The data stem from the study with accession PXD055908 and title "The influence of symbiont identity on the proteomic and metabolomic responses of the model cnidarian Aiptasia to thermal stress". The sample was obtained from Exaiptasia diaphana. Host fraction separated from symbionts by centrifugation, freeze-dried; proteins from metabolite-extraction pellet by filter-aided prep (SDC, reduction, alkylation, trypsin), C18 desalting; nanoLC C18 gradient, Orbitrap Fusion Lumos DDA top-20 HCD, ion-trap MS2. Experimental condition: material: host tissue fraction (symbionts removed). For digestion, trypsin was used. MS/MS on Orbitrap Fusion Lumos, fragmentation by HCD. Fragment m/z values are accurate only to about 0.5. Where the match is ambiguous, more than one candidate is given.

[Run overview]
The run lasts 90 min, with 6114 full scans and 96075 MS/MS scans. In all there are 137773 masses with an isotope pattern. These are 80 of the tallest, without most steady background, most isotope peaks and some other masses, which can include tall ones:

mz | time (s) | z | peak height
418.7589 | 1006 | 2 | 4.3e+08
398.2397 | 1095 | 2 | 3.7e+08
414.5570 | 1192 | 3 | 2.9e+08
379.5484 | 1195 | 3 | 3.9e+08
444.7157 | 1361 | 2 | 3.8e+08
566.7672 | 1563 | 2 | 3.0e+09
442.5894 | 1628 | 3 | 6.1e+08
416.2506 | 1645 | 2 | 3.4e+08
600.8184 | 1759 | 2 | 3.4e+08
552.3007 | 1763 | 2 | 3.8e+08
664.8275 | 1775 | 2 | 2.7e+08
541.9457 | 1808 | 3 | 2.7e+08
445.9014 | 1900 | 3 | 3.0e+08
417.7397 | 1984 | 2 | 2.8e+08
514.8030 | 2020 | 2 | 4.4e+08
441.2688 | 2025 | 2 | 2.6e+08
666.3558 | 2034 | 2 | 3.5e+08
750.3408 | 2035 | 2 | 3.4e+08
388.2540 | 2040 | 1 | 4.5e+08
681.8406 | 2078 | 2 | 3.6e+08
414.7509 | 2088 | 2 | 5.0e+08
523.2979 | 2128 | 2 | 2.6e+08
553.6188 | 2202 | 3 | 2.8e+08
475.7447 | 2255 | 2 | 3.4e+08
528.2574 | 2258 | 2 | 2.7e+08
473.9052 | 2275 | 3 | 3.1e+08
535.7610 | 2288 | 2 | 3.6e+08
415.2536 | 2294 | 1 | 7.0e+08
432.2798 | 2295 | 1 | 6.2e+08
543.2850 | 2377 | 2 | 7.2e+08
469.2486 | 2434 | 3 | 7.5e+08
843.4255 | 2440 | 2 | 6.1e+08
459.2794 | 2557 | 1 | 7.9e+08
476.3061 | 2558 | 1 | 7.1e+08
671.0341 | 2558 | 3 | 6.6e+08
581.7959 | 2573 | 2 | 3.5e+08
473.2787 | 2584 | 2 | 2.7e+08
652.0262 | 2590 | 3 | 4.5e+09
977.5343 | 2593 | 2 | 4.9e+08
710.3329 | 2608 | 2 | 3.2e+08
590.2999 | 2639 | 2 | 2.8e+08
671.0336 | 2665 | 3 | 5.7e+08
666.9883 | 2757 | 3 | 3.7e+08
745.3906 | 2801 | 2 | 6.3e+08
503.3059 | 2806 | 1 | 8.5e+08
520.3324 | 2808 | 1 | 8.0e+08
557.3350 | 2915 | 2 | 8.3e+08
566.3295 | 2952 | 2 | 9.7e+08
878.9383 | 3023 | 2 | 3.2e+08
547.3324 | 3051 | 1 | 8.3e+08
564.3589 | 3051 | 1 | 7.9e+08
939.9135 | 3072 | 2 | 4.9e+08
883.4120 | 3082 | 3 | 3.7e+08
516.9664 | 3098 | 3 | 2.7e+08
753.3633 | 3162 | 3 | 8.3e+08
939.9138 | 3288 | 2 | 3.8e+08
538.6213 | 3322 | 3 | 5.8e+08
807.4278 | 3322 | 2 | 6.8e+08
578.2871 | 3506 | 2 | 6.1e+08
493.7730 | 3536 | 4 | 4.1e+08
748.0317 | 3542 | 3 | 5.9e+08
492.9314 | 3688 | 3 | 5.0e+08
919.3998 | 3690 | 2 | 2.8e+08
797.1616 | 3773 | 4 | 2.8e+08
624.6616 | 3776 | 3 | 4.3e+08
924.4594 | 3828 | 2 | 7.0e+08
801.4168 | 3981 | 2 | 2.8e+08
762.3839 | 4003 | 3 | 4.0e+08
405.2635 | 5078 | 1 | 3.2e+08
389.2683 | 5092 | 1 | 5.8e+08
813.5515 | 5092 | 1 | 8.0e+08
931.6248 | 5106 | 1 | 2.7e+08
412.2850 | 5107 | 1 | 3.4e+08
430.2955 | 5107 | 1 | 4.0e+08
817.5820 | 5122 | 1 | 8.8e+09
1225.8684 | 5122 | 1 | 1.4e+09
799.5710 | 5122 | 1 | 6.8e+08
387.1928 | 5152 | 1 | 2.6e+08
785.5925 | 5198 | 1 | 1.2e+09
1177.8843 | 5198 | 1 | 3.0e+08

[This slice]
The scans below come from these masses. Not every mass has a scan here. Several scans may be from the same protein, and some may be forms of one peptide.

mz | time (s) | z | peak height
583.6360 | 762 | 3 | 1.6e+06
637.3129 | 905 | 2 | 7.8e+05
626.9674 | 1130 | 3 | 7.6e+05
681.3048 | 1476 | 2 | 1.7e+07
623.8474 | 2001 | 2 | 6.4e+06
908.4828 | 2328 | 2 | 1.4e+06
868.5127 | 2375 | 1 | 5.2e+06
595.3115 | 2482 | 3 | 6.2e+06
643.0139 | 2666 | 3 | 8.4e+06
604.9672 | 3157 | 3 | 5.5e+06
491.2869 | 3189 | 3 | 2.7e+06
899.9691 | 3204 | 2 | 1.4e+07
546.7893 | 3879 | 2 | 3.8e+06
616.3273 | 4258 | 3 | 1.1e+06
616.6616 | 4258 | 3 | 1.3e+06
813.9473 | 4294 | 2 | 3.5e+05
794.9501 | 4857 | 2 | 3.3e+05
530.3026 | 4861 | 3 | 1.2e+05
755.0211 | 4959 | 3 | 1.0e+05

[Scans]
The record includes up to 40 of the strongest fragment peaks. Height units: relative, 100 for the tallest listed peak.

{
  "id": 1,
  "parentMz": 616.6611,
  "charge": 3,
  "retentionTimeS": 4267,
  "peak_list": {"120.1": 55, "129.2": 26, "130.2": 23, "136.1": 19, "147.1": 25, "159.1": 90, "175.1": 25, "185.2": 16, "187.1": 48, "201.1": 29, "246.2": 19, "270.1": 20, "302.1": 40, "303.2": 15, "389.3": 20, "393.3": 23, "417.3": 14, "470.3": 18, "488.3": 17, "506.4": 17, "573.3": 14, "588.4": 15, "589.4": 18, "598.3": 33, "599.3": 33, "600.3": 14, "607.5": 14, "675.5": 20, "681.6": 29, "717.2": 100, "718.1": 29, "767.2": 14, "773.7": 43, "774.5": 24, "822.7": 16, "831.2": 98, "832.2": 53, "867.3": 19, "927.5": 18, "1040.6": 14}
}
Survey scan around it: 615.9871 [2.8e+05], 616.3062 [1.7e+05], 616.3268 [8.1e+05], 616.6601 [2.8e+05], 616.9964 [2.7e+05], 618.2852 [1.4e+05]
Candidates:
1) DADIALRDGVEWLFVK as its M+1 isotope, 99%
Source protein: 5'-nucleotidase (A0A913XWT0)
Explained peaks:
ion	m/z
y1	147.1
y2	246.2
y3	393.3
y4	506.4
y10^3+	417.3
y11^2+	681.6
y12^2+	717.2
y13^2+	773.7
y14^2+	831.2
b2	187.1
b3	302.1
b9	927.5
y1-H2O	129.2
y4-H2O	488.3
y5-NH3	675.5
imm. F	120.1
imm. W	159.1

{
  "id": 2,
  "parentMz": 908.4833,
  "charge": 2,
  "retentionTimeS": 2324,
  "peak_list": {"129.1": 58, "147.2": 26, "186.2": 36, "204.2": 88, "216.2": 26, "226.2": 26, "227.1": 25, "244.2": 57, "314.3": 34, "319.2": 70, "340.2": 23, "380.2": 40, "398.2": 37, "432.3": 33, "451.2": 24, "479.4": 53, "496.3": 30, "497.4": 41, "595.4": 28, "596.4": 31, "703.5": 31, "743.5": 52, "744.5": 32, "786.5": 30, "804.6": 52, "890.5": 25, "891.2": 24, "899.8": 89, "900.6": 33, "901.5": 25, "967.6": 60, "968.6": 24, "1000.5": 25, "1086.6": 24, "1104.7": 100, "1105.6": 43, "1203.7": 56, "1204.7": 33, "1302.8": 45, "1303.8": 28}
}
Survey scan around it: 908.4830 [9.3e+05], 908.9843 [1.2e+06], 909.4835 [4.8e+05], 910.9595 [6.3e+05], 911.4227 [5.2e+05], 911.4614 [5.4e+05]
Candidates:
1) QGQTVVVHYTGTLIDGK, 99%
Source protein: peptidylprolyl isomerase (A0A913WSW7)
Explained peaks:
ion	m/z
y1	147.2
y2	204.2
y3	319.2
y4	432.3
y7	703.5
y8	804.6
y9	967.6
y10	1104.7
y11	1203.7
y12	1302.8
b2	186.2
b3	314.3
y1-H2O	129.1
y10-H2O	1086.6
b4-NH3	398.2
b5-H2O	496.3
b5-NH3	497.4
b6-H2O	595.4
b6-NH3	596.4
prec-H2O^2+	899.8
y9 isotope	968.6
y10 isotope	1105.6
y11 isotope	1204.7
y12 isotope	1303.8

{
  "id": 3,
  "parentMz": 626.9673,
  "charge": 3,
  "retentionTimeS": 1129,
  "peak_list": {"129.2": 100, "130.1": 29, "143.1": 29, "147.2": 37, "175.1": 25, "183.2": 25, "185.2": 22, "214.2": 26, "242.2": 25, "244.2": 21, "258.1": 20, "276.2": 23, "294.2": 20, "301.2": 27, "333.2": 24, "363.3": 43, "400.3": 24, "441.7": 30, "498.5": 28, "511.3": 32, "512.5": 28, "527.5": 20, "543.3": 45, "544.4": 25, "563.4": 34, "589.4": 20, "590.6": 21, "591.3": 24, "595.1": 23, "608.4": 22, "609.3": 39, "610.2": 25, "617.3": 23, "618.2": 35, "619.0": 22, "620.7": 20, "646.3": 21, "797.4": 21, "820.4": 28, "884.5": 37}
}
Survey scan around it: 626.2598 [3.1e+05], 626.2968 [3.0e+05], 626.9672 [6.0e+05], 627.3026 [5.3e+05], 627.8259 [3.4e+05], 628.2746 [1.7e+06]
Candidates:
1) NKYHPIELSSM[+15.9949]SAEEK, 99%
Source protein: 5'-nucleotidase (A0A913XWT0)
Explained peaks:
ion	m/z
y1	147.2
y2	276.2
y5	563.4
y7	797.4
y8	884.5
y11^2+	620.7
y15^3+	589.4
b4	543.3
b8^2+	498.5
y1-H2O	129.2
y2-H2O	258.1

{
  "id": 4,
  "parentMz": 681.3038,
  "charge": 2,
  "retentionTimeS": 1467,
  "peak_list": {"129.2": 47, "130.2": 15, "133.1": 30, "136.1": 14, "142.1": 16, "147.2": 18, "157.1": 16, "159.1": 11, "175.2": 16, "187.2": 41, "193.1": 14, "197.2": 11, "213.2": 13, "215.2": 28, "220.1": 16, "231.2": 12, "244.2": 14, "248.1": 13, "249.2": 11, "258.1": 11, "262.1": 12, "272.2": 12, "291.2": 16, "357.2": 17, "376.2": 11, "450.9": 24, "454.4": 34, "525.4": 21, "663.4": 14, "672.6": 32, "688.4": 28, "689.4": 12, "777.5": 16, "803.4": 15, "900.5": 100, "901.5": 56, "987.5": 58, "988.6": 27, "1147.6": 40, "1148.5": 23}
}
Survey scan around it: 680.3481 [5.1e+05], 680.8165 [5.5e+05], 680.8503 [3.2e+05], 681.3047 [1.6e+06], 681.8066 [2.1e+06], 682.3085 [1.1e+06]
Candidates:
1) LTC[+57.0215]SPDYAYGSK, 99%
Source protein: peptidylprolyl isomerase (A0A913WSW7)
Explained peaks:
ion	m/z
y1	147.2
y3	291.2
y4	454.4
y5	525.4
y6	688.4
y7	803.4
y8	900.5
y8^2+	450.9
y9	987.5
y10	1147.6
b2	215.2
y1-H2O	129.2
b2-H2O	197.2
b3-H2O	357.2
a2	187.2
prec-H2O^2+	672.6
imm. Y	136.1
y6 isotope	689.4
y8 isotope	901.5
y9 isotope	988.6
y10 isotope	1148.5

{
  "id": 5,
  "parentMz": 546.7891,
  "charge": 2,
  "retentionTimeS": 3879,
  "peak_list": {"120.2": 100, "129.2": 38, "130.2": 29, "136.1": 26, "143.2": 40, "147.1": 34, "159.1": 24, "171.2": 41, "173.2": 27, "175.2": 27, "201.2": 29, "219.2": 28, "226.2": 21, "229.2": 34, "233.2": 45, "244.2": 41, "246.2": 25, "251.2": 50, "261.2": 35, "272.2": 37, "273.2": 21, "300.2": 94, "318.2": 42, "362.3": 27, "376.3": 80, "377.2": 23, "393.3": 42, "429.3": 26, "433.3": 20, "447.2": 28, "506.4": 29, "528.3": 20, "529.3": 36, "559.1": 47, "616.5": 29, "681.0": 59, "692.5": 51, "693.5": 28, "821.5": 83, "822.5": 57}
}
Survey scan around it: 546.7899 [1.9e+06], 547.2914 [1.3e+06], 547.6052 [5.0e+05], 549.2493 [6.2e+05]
Candidates:
1) DGVEWLFVK, 99%
Source protein: 5'-nucleotidase (A0A913XWT0)
Explained peaks:
ion	m/z
y1	147.1
y2	246.2
y3	393.3
y4	506.4
y5	692.5
y6	821.5
b2	173.2
b3	272.2
y1-H2O	129.2
a3	244.2
imm. F	120.2
imm. W	159.1
y5 isotope	693.5
y6 isotope	822.5

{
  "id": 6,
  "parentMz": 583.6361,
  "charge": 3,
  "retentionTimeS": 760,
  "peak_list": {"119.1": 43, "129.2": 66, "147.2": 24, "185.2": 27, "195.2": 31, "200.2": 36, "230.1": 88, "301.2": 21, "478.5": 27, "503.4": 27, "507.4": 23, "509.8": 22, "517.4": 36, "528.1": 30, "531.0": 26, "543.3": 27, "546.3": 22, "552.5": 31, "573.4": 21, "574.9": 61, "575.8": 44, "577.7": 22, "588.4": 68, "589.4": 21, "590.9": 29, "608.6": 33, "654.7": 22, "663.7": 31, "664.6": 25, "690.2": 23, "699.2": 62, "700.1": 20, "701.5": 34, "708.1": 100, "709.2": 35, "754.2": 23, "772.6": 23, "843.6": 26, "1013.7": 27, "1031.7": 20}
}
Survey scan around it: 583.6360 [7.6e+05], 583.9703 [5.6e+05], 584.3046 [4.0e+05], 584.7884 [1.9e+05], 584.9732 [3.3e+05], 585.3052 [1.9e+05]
Candidates: no reliable match

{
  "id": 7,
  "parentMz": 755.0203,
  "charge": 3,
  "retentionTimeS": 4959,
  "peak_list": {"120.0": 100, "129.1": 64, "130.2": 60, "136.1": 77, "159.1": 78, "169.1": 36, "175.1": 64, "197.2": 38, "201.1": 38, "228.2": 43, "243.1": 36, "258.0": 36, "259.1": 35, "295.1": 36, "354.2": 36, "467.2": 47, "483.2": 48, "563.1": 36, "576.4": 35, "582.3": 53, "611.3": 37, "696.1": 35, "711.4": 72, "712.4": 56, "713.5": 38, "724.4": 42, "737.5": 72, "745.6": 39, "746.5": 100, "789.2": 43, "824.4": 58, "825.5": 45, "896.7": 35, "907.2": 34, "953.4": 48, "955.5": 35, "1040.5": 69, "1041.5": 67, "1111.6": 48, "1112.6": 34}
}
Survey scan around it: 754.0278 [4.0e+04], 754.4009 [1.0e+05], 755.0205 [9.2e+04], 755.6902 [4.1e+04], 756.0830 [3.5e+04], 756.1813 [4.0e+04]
Candidates: none found

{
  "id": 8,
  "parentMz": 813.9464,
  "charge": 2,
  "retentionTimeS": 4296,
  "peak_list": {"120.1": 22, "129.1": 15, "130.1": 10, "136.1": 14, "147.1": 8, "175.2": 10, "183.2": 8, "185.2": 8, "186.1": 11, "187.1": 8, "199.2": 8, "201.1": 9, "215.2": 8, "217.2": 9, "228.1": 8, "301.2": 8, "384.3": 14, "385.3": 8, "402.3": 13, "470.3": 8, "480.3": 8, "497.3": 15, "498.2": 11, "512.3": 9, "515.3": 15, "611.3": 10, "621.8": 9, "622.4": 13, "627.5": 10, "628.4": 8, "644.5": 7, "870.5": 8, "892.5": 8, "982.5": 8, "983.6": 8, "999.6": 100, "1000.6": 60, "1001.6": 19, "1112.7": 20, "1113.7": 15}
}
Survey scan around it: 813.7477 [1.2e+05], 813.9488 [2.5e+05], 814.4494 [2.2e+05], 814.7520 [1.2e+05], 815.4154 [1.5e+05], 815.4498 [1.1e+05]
Candidates:
1) NADTLIPC[+57.0215]DLLLLR, 99%
Source protein: Manganese-transporting ATPase 13A1 (A0A913YAW5)
Explained peaks:
ion	m/z
y1	175.2
y5	627.5
y8	999.6
y9	1112.7
b2	186.1
b3	301.2
b4	402.3
b5	515.3
b6	628.4
b4-H2O	384.3
b5-H2O	497.3
b6-NH3	611.3
b9-H2O	982.5
y9 isotope	1113.7

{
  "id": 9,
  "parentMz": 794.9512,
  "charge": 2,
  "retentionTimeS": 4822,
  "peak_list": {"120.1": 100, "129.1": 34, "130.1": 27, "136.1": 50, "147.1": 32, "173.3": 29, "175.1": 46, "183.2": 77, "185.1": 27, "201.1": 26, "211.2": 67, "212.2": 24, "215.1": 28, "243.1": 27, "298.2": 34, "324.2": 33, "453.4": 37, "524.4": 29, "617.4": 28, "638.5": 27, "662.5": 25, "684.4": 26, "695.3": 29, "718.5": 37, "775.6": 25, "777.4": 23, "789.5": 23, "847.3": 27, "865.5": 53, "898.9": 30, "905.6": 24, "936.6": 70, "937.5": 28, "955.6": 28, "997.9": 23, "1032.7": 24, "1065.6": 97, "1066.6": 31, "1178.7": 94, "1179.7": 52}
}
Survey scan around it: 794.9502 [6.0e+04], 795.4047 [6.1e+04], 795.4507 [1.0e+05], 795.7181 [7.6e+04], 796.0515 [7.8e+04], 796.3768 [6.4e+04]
Candidates:
1) SLPILEAFTTEVLR, 99%
Source protein: Cytochrome P450 (A0A913YBE6)
Explained peaks:
ion	m/z
y1	175.1
y5	617.4
y6	718.5
y7	865.5
y8	936.6
y9	1065.6
y10	1178.7
b2	201.1
b3	298.2
b5	524.4
b2-H2O	183.2
b9-NH3	955.6
a2	173.3
imm. F	120.1
y8 isotope	937.5
y9 isotope	1066.6
y10 isotope	1179.7

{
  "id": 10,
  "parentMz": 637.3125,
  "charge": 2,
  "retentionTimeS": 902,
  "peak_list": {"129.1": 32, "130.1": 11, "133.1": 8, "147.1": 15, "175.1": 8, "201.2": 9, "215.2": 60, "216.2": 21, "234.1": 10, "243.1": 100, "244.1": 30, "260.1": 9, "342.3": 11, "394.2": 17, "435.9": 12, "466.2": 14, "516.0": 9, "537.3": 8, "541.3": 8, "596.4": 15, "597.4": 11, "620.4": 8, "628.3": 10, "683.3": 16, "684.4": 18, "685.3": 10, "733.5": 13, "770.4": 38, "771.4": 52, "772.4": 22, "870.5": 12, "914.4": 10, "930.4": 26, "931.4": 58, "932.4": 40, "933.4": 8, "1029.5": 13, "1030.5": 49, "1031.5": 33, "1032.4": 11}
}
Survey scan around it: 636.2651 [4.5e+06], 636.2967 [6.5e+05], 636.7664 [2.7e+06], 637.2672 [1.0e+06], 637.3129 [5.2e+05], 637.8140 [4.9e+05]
Candidates:
1) GC[+57.0215]SVHGVIETSK, 80%
Source protein: 5'-nucleotidase (A0A913XWT0), if the peptide is right
Explained peaks:
ion	m/z
y1	147.1
y2	234.1
y7	733.5
y8	870.5
y8^2+	435.9
b5	541.3
y1-H2O	129.1
prec-H2O^2+	628.3

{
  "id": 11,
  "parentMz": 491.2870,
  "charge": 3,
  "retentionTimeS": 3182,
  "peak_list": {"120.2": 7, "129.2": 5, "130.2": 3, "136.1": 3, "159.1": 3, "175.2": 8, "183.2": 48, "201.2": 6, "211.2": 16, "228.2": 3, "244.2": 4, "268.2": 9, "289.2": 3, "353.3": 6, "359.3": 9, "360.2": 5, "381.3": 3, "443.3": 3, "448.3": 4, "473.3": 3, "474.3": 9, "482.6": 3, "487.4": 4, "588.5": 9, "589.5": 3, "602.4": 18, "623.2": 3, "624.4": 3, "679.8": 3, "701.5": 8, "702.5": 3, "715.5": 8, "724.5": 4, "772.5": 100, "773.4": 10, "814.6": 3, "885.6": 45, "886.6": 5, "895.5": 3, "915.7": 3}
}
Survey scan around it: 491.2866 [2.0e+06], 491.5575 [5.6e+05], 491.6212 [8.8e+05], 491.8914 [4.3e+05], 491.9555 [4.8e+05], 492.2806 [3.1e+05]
Candidates:
1) LNEAETLLTALRK, 90%
Source protein: peptidylprolyl isomerase (A0A913YCR6)
Explained peaks:
ion	m/z
y4	487.4
y4^2+	244.2
y5	588.5
y6	701.5
y7	814.6
y8	915.7
y11^2+	623.2
b2	228.2
y1-H2O	129.2
b2-NH3	211.2
y5 isotope	589.5
y6 isotope	702.5

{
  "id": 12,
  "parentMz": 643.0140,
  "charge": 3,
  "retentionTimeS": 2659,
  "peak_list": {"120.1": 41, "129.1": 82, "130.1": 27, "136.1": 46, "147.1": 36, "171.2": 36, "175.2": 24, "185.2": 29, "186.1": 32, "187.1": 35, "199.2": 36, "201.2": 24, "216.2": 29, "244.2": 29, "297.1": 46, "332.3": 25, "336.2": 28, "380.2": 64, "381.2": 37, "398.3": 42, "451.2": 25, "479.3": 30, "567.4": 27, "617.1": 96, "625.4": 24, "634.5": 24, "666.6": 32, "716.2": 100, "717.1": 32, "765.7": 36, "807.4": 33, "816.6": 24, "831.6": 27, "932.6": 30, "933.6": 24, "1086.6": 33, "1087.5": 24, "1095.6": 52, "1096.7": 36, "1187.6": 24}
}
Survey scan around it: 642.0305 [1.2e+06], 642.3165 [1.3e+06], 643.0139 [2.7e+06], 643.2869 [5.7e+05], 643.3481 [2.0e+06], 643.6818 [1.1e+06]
Candidates:
1) [-17.0265]-QGQTVVVHYTGTLIDGKK, 99%
Source protein: peptidylprolyl isomerase (A0A913WSW7)
Explained peaks:
ion	m/z
y1	147.1
y3	332.3
y8	831.6
y9	932.6
y10	1095.6
y11^2+	617.1
y12^2+	666.6
y13^2+	716.2
y14^2+	765.7
b3	297.1
b4	398.3
y1-H2O	129.1
b4-H2O	380.2
b5-H2O	479.3
imm. Y	136.1
y10 isotope	1096.7

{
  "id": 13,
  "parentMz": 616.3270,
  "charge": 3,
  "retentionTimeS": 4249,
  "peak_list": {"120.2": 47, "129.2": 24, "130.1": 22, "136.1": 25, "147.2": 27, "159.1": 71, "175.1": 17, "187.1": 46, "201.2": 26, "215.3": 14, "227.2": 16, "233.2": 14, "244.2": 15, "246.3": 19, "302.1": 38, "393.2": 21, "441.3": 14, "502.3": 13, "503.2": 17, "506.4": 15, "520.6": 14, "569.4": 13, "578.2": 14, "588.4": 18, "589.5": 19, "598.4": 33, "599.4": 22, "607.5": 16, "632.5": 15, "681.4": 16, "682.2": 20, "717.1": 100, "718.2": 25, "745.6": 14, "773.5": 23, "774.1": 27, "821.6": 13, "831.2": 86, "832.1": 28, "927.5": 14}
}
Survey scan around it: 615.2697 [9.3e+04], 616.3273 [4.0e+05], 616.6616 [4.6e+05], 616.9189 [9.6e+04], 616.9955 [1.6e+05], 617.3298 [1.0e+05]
Compared with scan 5, this peptide measures about 754.40 Da heavier. Recurring here: that scan's y1, y2, y3, y4 and y6. Shifted by that mass: that scan's b2 to 927.5 (b9 here).
Candidates:
1) DADIALRDGVEWLFVK, 99%
Source protein: 5'-nucleotidase (A0A913XWT0)
Explained peaks:
ion	m/z
y1	147.2
y2	246.3
y3	393.2
y4	506.4
y6	821.6
y11^2+	681.4
y12^2+	717.1
y13^2+	773.5
y14^2+	831.2
b2	187.1
b3	302.1
b9	927.5
y1-H2O	129.2
b11-H2O^2+	569.4
b11^2+ or y15^3+	578.2
imm. F	120.2
imm. W	159.1

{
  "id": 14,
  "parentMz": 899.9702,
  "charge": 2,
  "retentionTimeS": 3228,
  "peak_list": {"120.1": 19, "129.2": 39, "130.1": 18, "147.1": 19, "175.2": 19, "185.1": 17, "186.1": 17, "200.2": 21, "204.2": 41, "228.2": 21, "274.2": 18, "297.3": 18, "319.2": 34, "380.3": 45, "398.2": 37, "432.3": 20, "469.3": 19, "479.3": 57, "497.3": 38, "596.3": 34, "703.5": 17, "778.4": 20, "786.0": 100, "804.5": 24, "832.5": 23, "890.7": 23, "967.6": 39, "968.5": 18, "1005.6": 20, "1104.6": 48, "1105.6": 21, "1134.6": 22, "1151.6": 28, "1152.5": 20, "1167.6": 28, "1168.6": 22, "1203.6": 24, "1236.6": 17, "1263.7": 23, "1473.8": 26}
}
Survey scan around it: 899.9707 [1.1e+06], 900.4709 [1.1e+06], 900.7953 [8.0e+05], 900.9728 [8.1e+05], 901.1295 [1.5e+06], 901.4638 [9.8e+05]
Against scan 2, the neutral mass is about 17.03 Da lighter. The peaks in common include scan 2's y2, y3, y4, y7, y8, y9, y10 and y11. Moved by the same mass: scan 2's b3 to 297.3.
Candidates:
1) [-17.0265]-QGQTVVVHYTGTLIDGK, 99%
Source protein: peptidylprolyl isomerase (A0A913WSW7)
Explained peaks:
ion	m/z
y1	147.1
y2	204.2
y3	319.2
y4	432.3
y7	703.5
y8	804.5
y9	967.6
y10	1104.6
y11	1203.6
b3	297.3
b4	398.2
b5	497.3
b6	596.3
b8	832.5
y1-H2O	129.2
y2-H2O	186.1
b4-H2O	380.3
b5-H2O	479.3
b12-H2O	1236.6
a5	469.3
y9 isotope	968.5
y10 isotope	1105.6

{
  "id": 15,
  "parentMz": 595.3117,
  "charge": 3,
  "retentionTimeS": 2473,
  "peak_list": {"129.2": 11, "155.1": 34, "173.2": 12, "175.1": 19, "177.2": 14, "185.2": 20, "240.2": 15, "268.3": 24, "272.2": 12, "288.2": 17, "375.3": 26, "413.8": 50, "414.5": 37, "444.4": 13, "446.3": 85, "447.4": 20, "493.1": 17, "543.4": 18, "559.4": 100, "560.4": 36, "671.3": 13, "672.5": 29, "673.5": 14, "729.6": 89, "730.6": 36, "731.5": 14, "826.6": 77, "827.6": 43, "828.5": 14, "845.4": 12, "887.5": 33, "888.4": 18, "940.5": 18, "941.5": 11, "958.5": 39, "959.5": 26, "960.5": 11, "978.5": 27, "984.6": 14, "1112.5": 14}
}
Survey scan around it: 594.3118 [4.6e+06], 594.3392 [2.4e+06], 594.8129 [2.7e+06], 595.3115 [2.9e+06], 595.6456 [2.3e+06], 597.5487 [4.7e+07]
Candidates:
1) KSLDVEGETEHLTLGR, 95%
Source protein: Ficolin (A0A913YKB7)
Explained peaks:
ion	m/z
y1	175.1
y3^2+	173.2
y4	446.3
y5	559.4
y10	1112.5
y12^2+	671.3
b4	444.4
b5	543.4
b5^2+	272.2
b6	672.5
b7	729.6
y4 isotope	447.4
y5 isotope	560.4
b6 isotope	673.5
b7 isotope	730.6

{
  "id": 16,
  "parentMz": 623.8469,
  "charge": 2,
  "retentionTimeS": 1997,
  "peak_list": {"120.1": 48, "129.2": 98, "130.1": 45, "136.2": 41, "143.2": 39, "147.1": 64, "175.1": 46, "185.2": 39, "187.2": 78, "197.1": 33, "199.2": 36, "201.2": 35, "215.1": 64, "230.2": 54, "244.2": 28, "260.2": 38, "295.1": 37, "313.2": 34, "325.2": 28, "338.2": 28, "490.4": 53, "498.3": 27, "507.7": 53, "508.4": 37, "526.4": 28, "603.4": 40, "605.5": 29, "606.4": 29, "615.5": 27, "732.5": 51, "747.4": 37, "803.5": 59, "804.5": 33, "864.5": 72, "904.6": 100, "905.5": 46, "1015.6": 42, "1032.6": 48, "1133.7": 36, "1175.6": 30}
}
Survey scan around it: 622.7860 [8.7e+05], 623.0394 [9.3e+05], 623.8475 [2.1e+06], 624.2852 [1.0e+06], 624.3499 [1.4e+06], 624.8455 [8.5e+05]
Candidates:
1) ITQTAELTELK, 99%
Source protein: peptidylprolyl isomerase (A0A913YCR6)
Explained peaks:
ion	m/z
y1	147.1
y2	260.2
y4	490.4
y5	603.4
y6	732.5
y7	803.5
y8	904.6
y9	1032.6
y10	1133.7
b2	215.1
y1-H2O	129.2
b2-H2O	197.1
b3-H2O	325.2
b5-NH3	498.3
a2	187.2
y7 isotope	804.5
y8 isotope	905.5

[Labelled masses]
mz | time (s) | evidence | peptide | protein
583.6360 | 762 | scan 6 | unassigned | -
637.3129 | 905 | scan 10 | GC[+57.0215]SVHGVIETSK (uncertain) | 5'-nucleotidase (A0A913XWT0), if the peptide is right
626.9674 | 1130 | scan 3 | NKYHPIELSSM[+15.9949]SAEEK | 5'-nucleotidase (A0A913XWT0)
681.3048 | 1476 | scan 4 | LTC[+57.0215]SPDYAYGSK | peptidylprolyl isomerase (A0A913WSW7)
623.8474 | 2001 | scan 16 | ITQTAELTELK | peptidylprolyl isomerase (A0A913YCR6)
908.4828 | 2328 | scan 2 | QGQTVVVHYTGTLIDGK | peptidylprolyl isomerase (A0A913WSW7)
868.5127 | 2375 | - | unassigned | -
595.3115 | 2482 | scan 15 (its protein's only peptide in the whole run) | KSLDVEGETEHLTLGR | Ficolin (A0A913YKB7) (rests on one peptide)
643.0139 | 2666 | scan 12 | [-17.0265]-QGQTVVVHYTGTLIDGKK | peptidylprolyl isomerase (A0A913WSW7)
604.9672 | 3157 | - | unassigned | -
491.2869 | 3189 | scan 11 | LNEAETLLTALRK | peptidylprolyl isomerase (A0A913YCR6)
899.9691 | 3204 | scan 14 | [-17.0265]-QGQTVVVHYTGTLIDGK | peptidylprolyl isomerase (A0A913WSW7)
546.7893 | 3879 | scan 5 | DGVEWLFVK | 5'-nucleotidase (A0A913XWT0)
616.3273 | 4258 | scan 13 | DADIALRDGVEWLFVK | 5'-nucleotidase (A0A913XWT0)
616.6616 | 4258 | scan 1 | DADIALRDGVEWLFVK as its M+1 isotope | 5'-nucleotidase (A0A913XWT0)
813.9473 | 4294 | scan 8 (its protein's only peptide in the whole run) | NADTLIPC[+57.0215]DLLLLR | Manganese-transporting ATPase 13A1 (A0A913YAW5) (rests on one peptide)
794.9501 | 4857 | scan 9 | SLPILEAFTTEVLR | Cytochrome P450 (A0A913YBE6)
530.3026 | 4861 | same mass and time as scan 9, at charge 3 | SLPILEAFTTEVLR | Cytochrome P450 (A0A913YBE6)
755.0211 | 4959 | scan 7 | unassigned | -

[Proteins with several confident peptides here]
- Scans 1, 3, 5 and 13: 3 peptides of 5'-nucleotidase (A0A913XWT0). These scans cover residues 126-141 and 172-187 of its 334 residues. Scan 10 may belong here too.
- Scans 2, 4, 12 and 14: 3 peptides of peptidylprolyl isomerase (A0A913WSW7). These scans cover residues 18-35 and 74-85 of its 107 residues.
- Scans 11 and 16: 2 peptides of peptidylprolyl isomerase (A0A913YCR6). These scans cover residues 794-804 and 807-819 of its 1442 residues.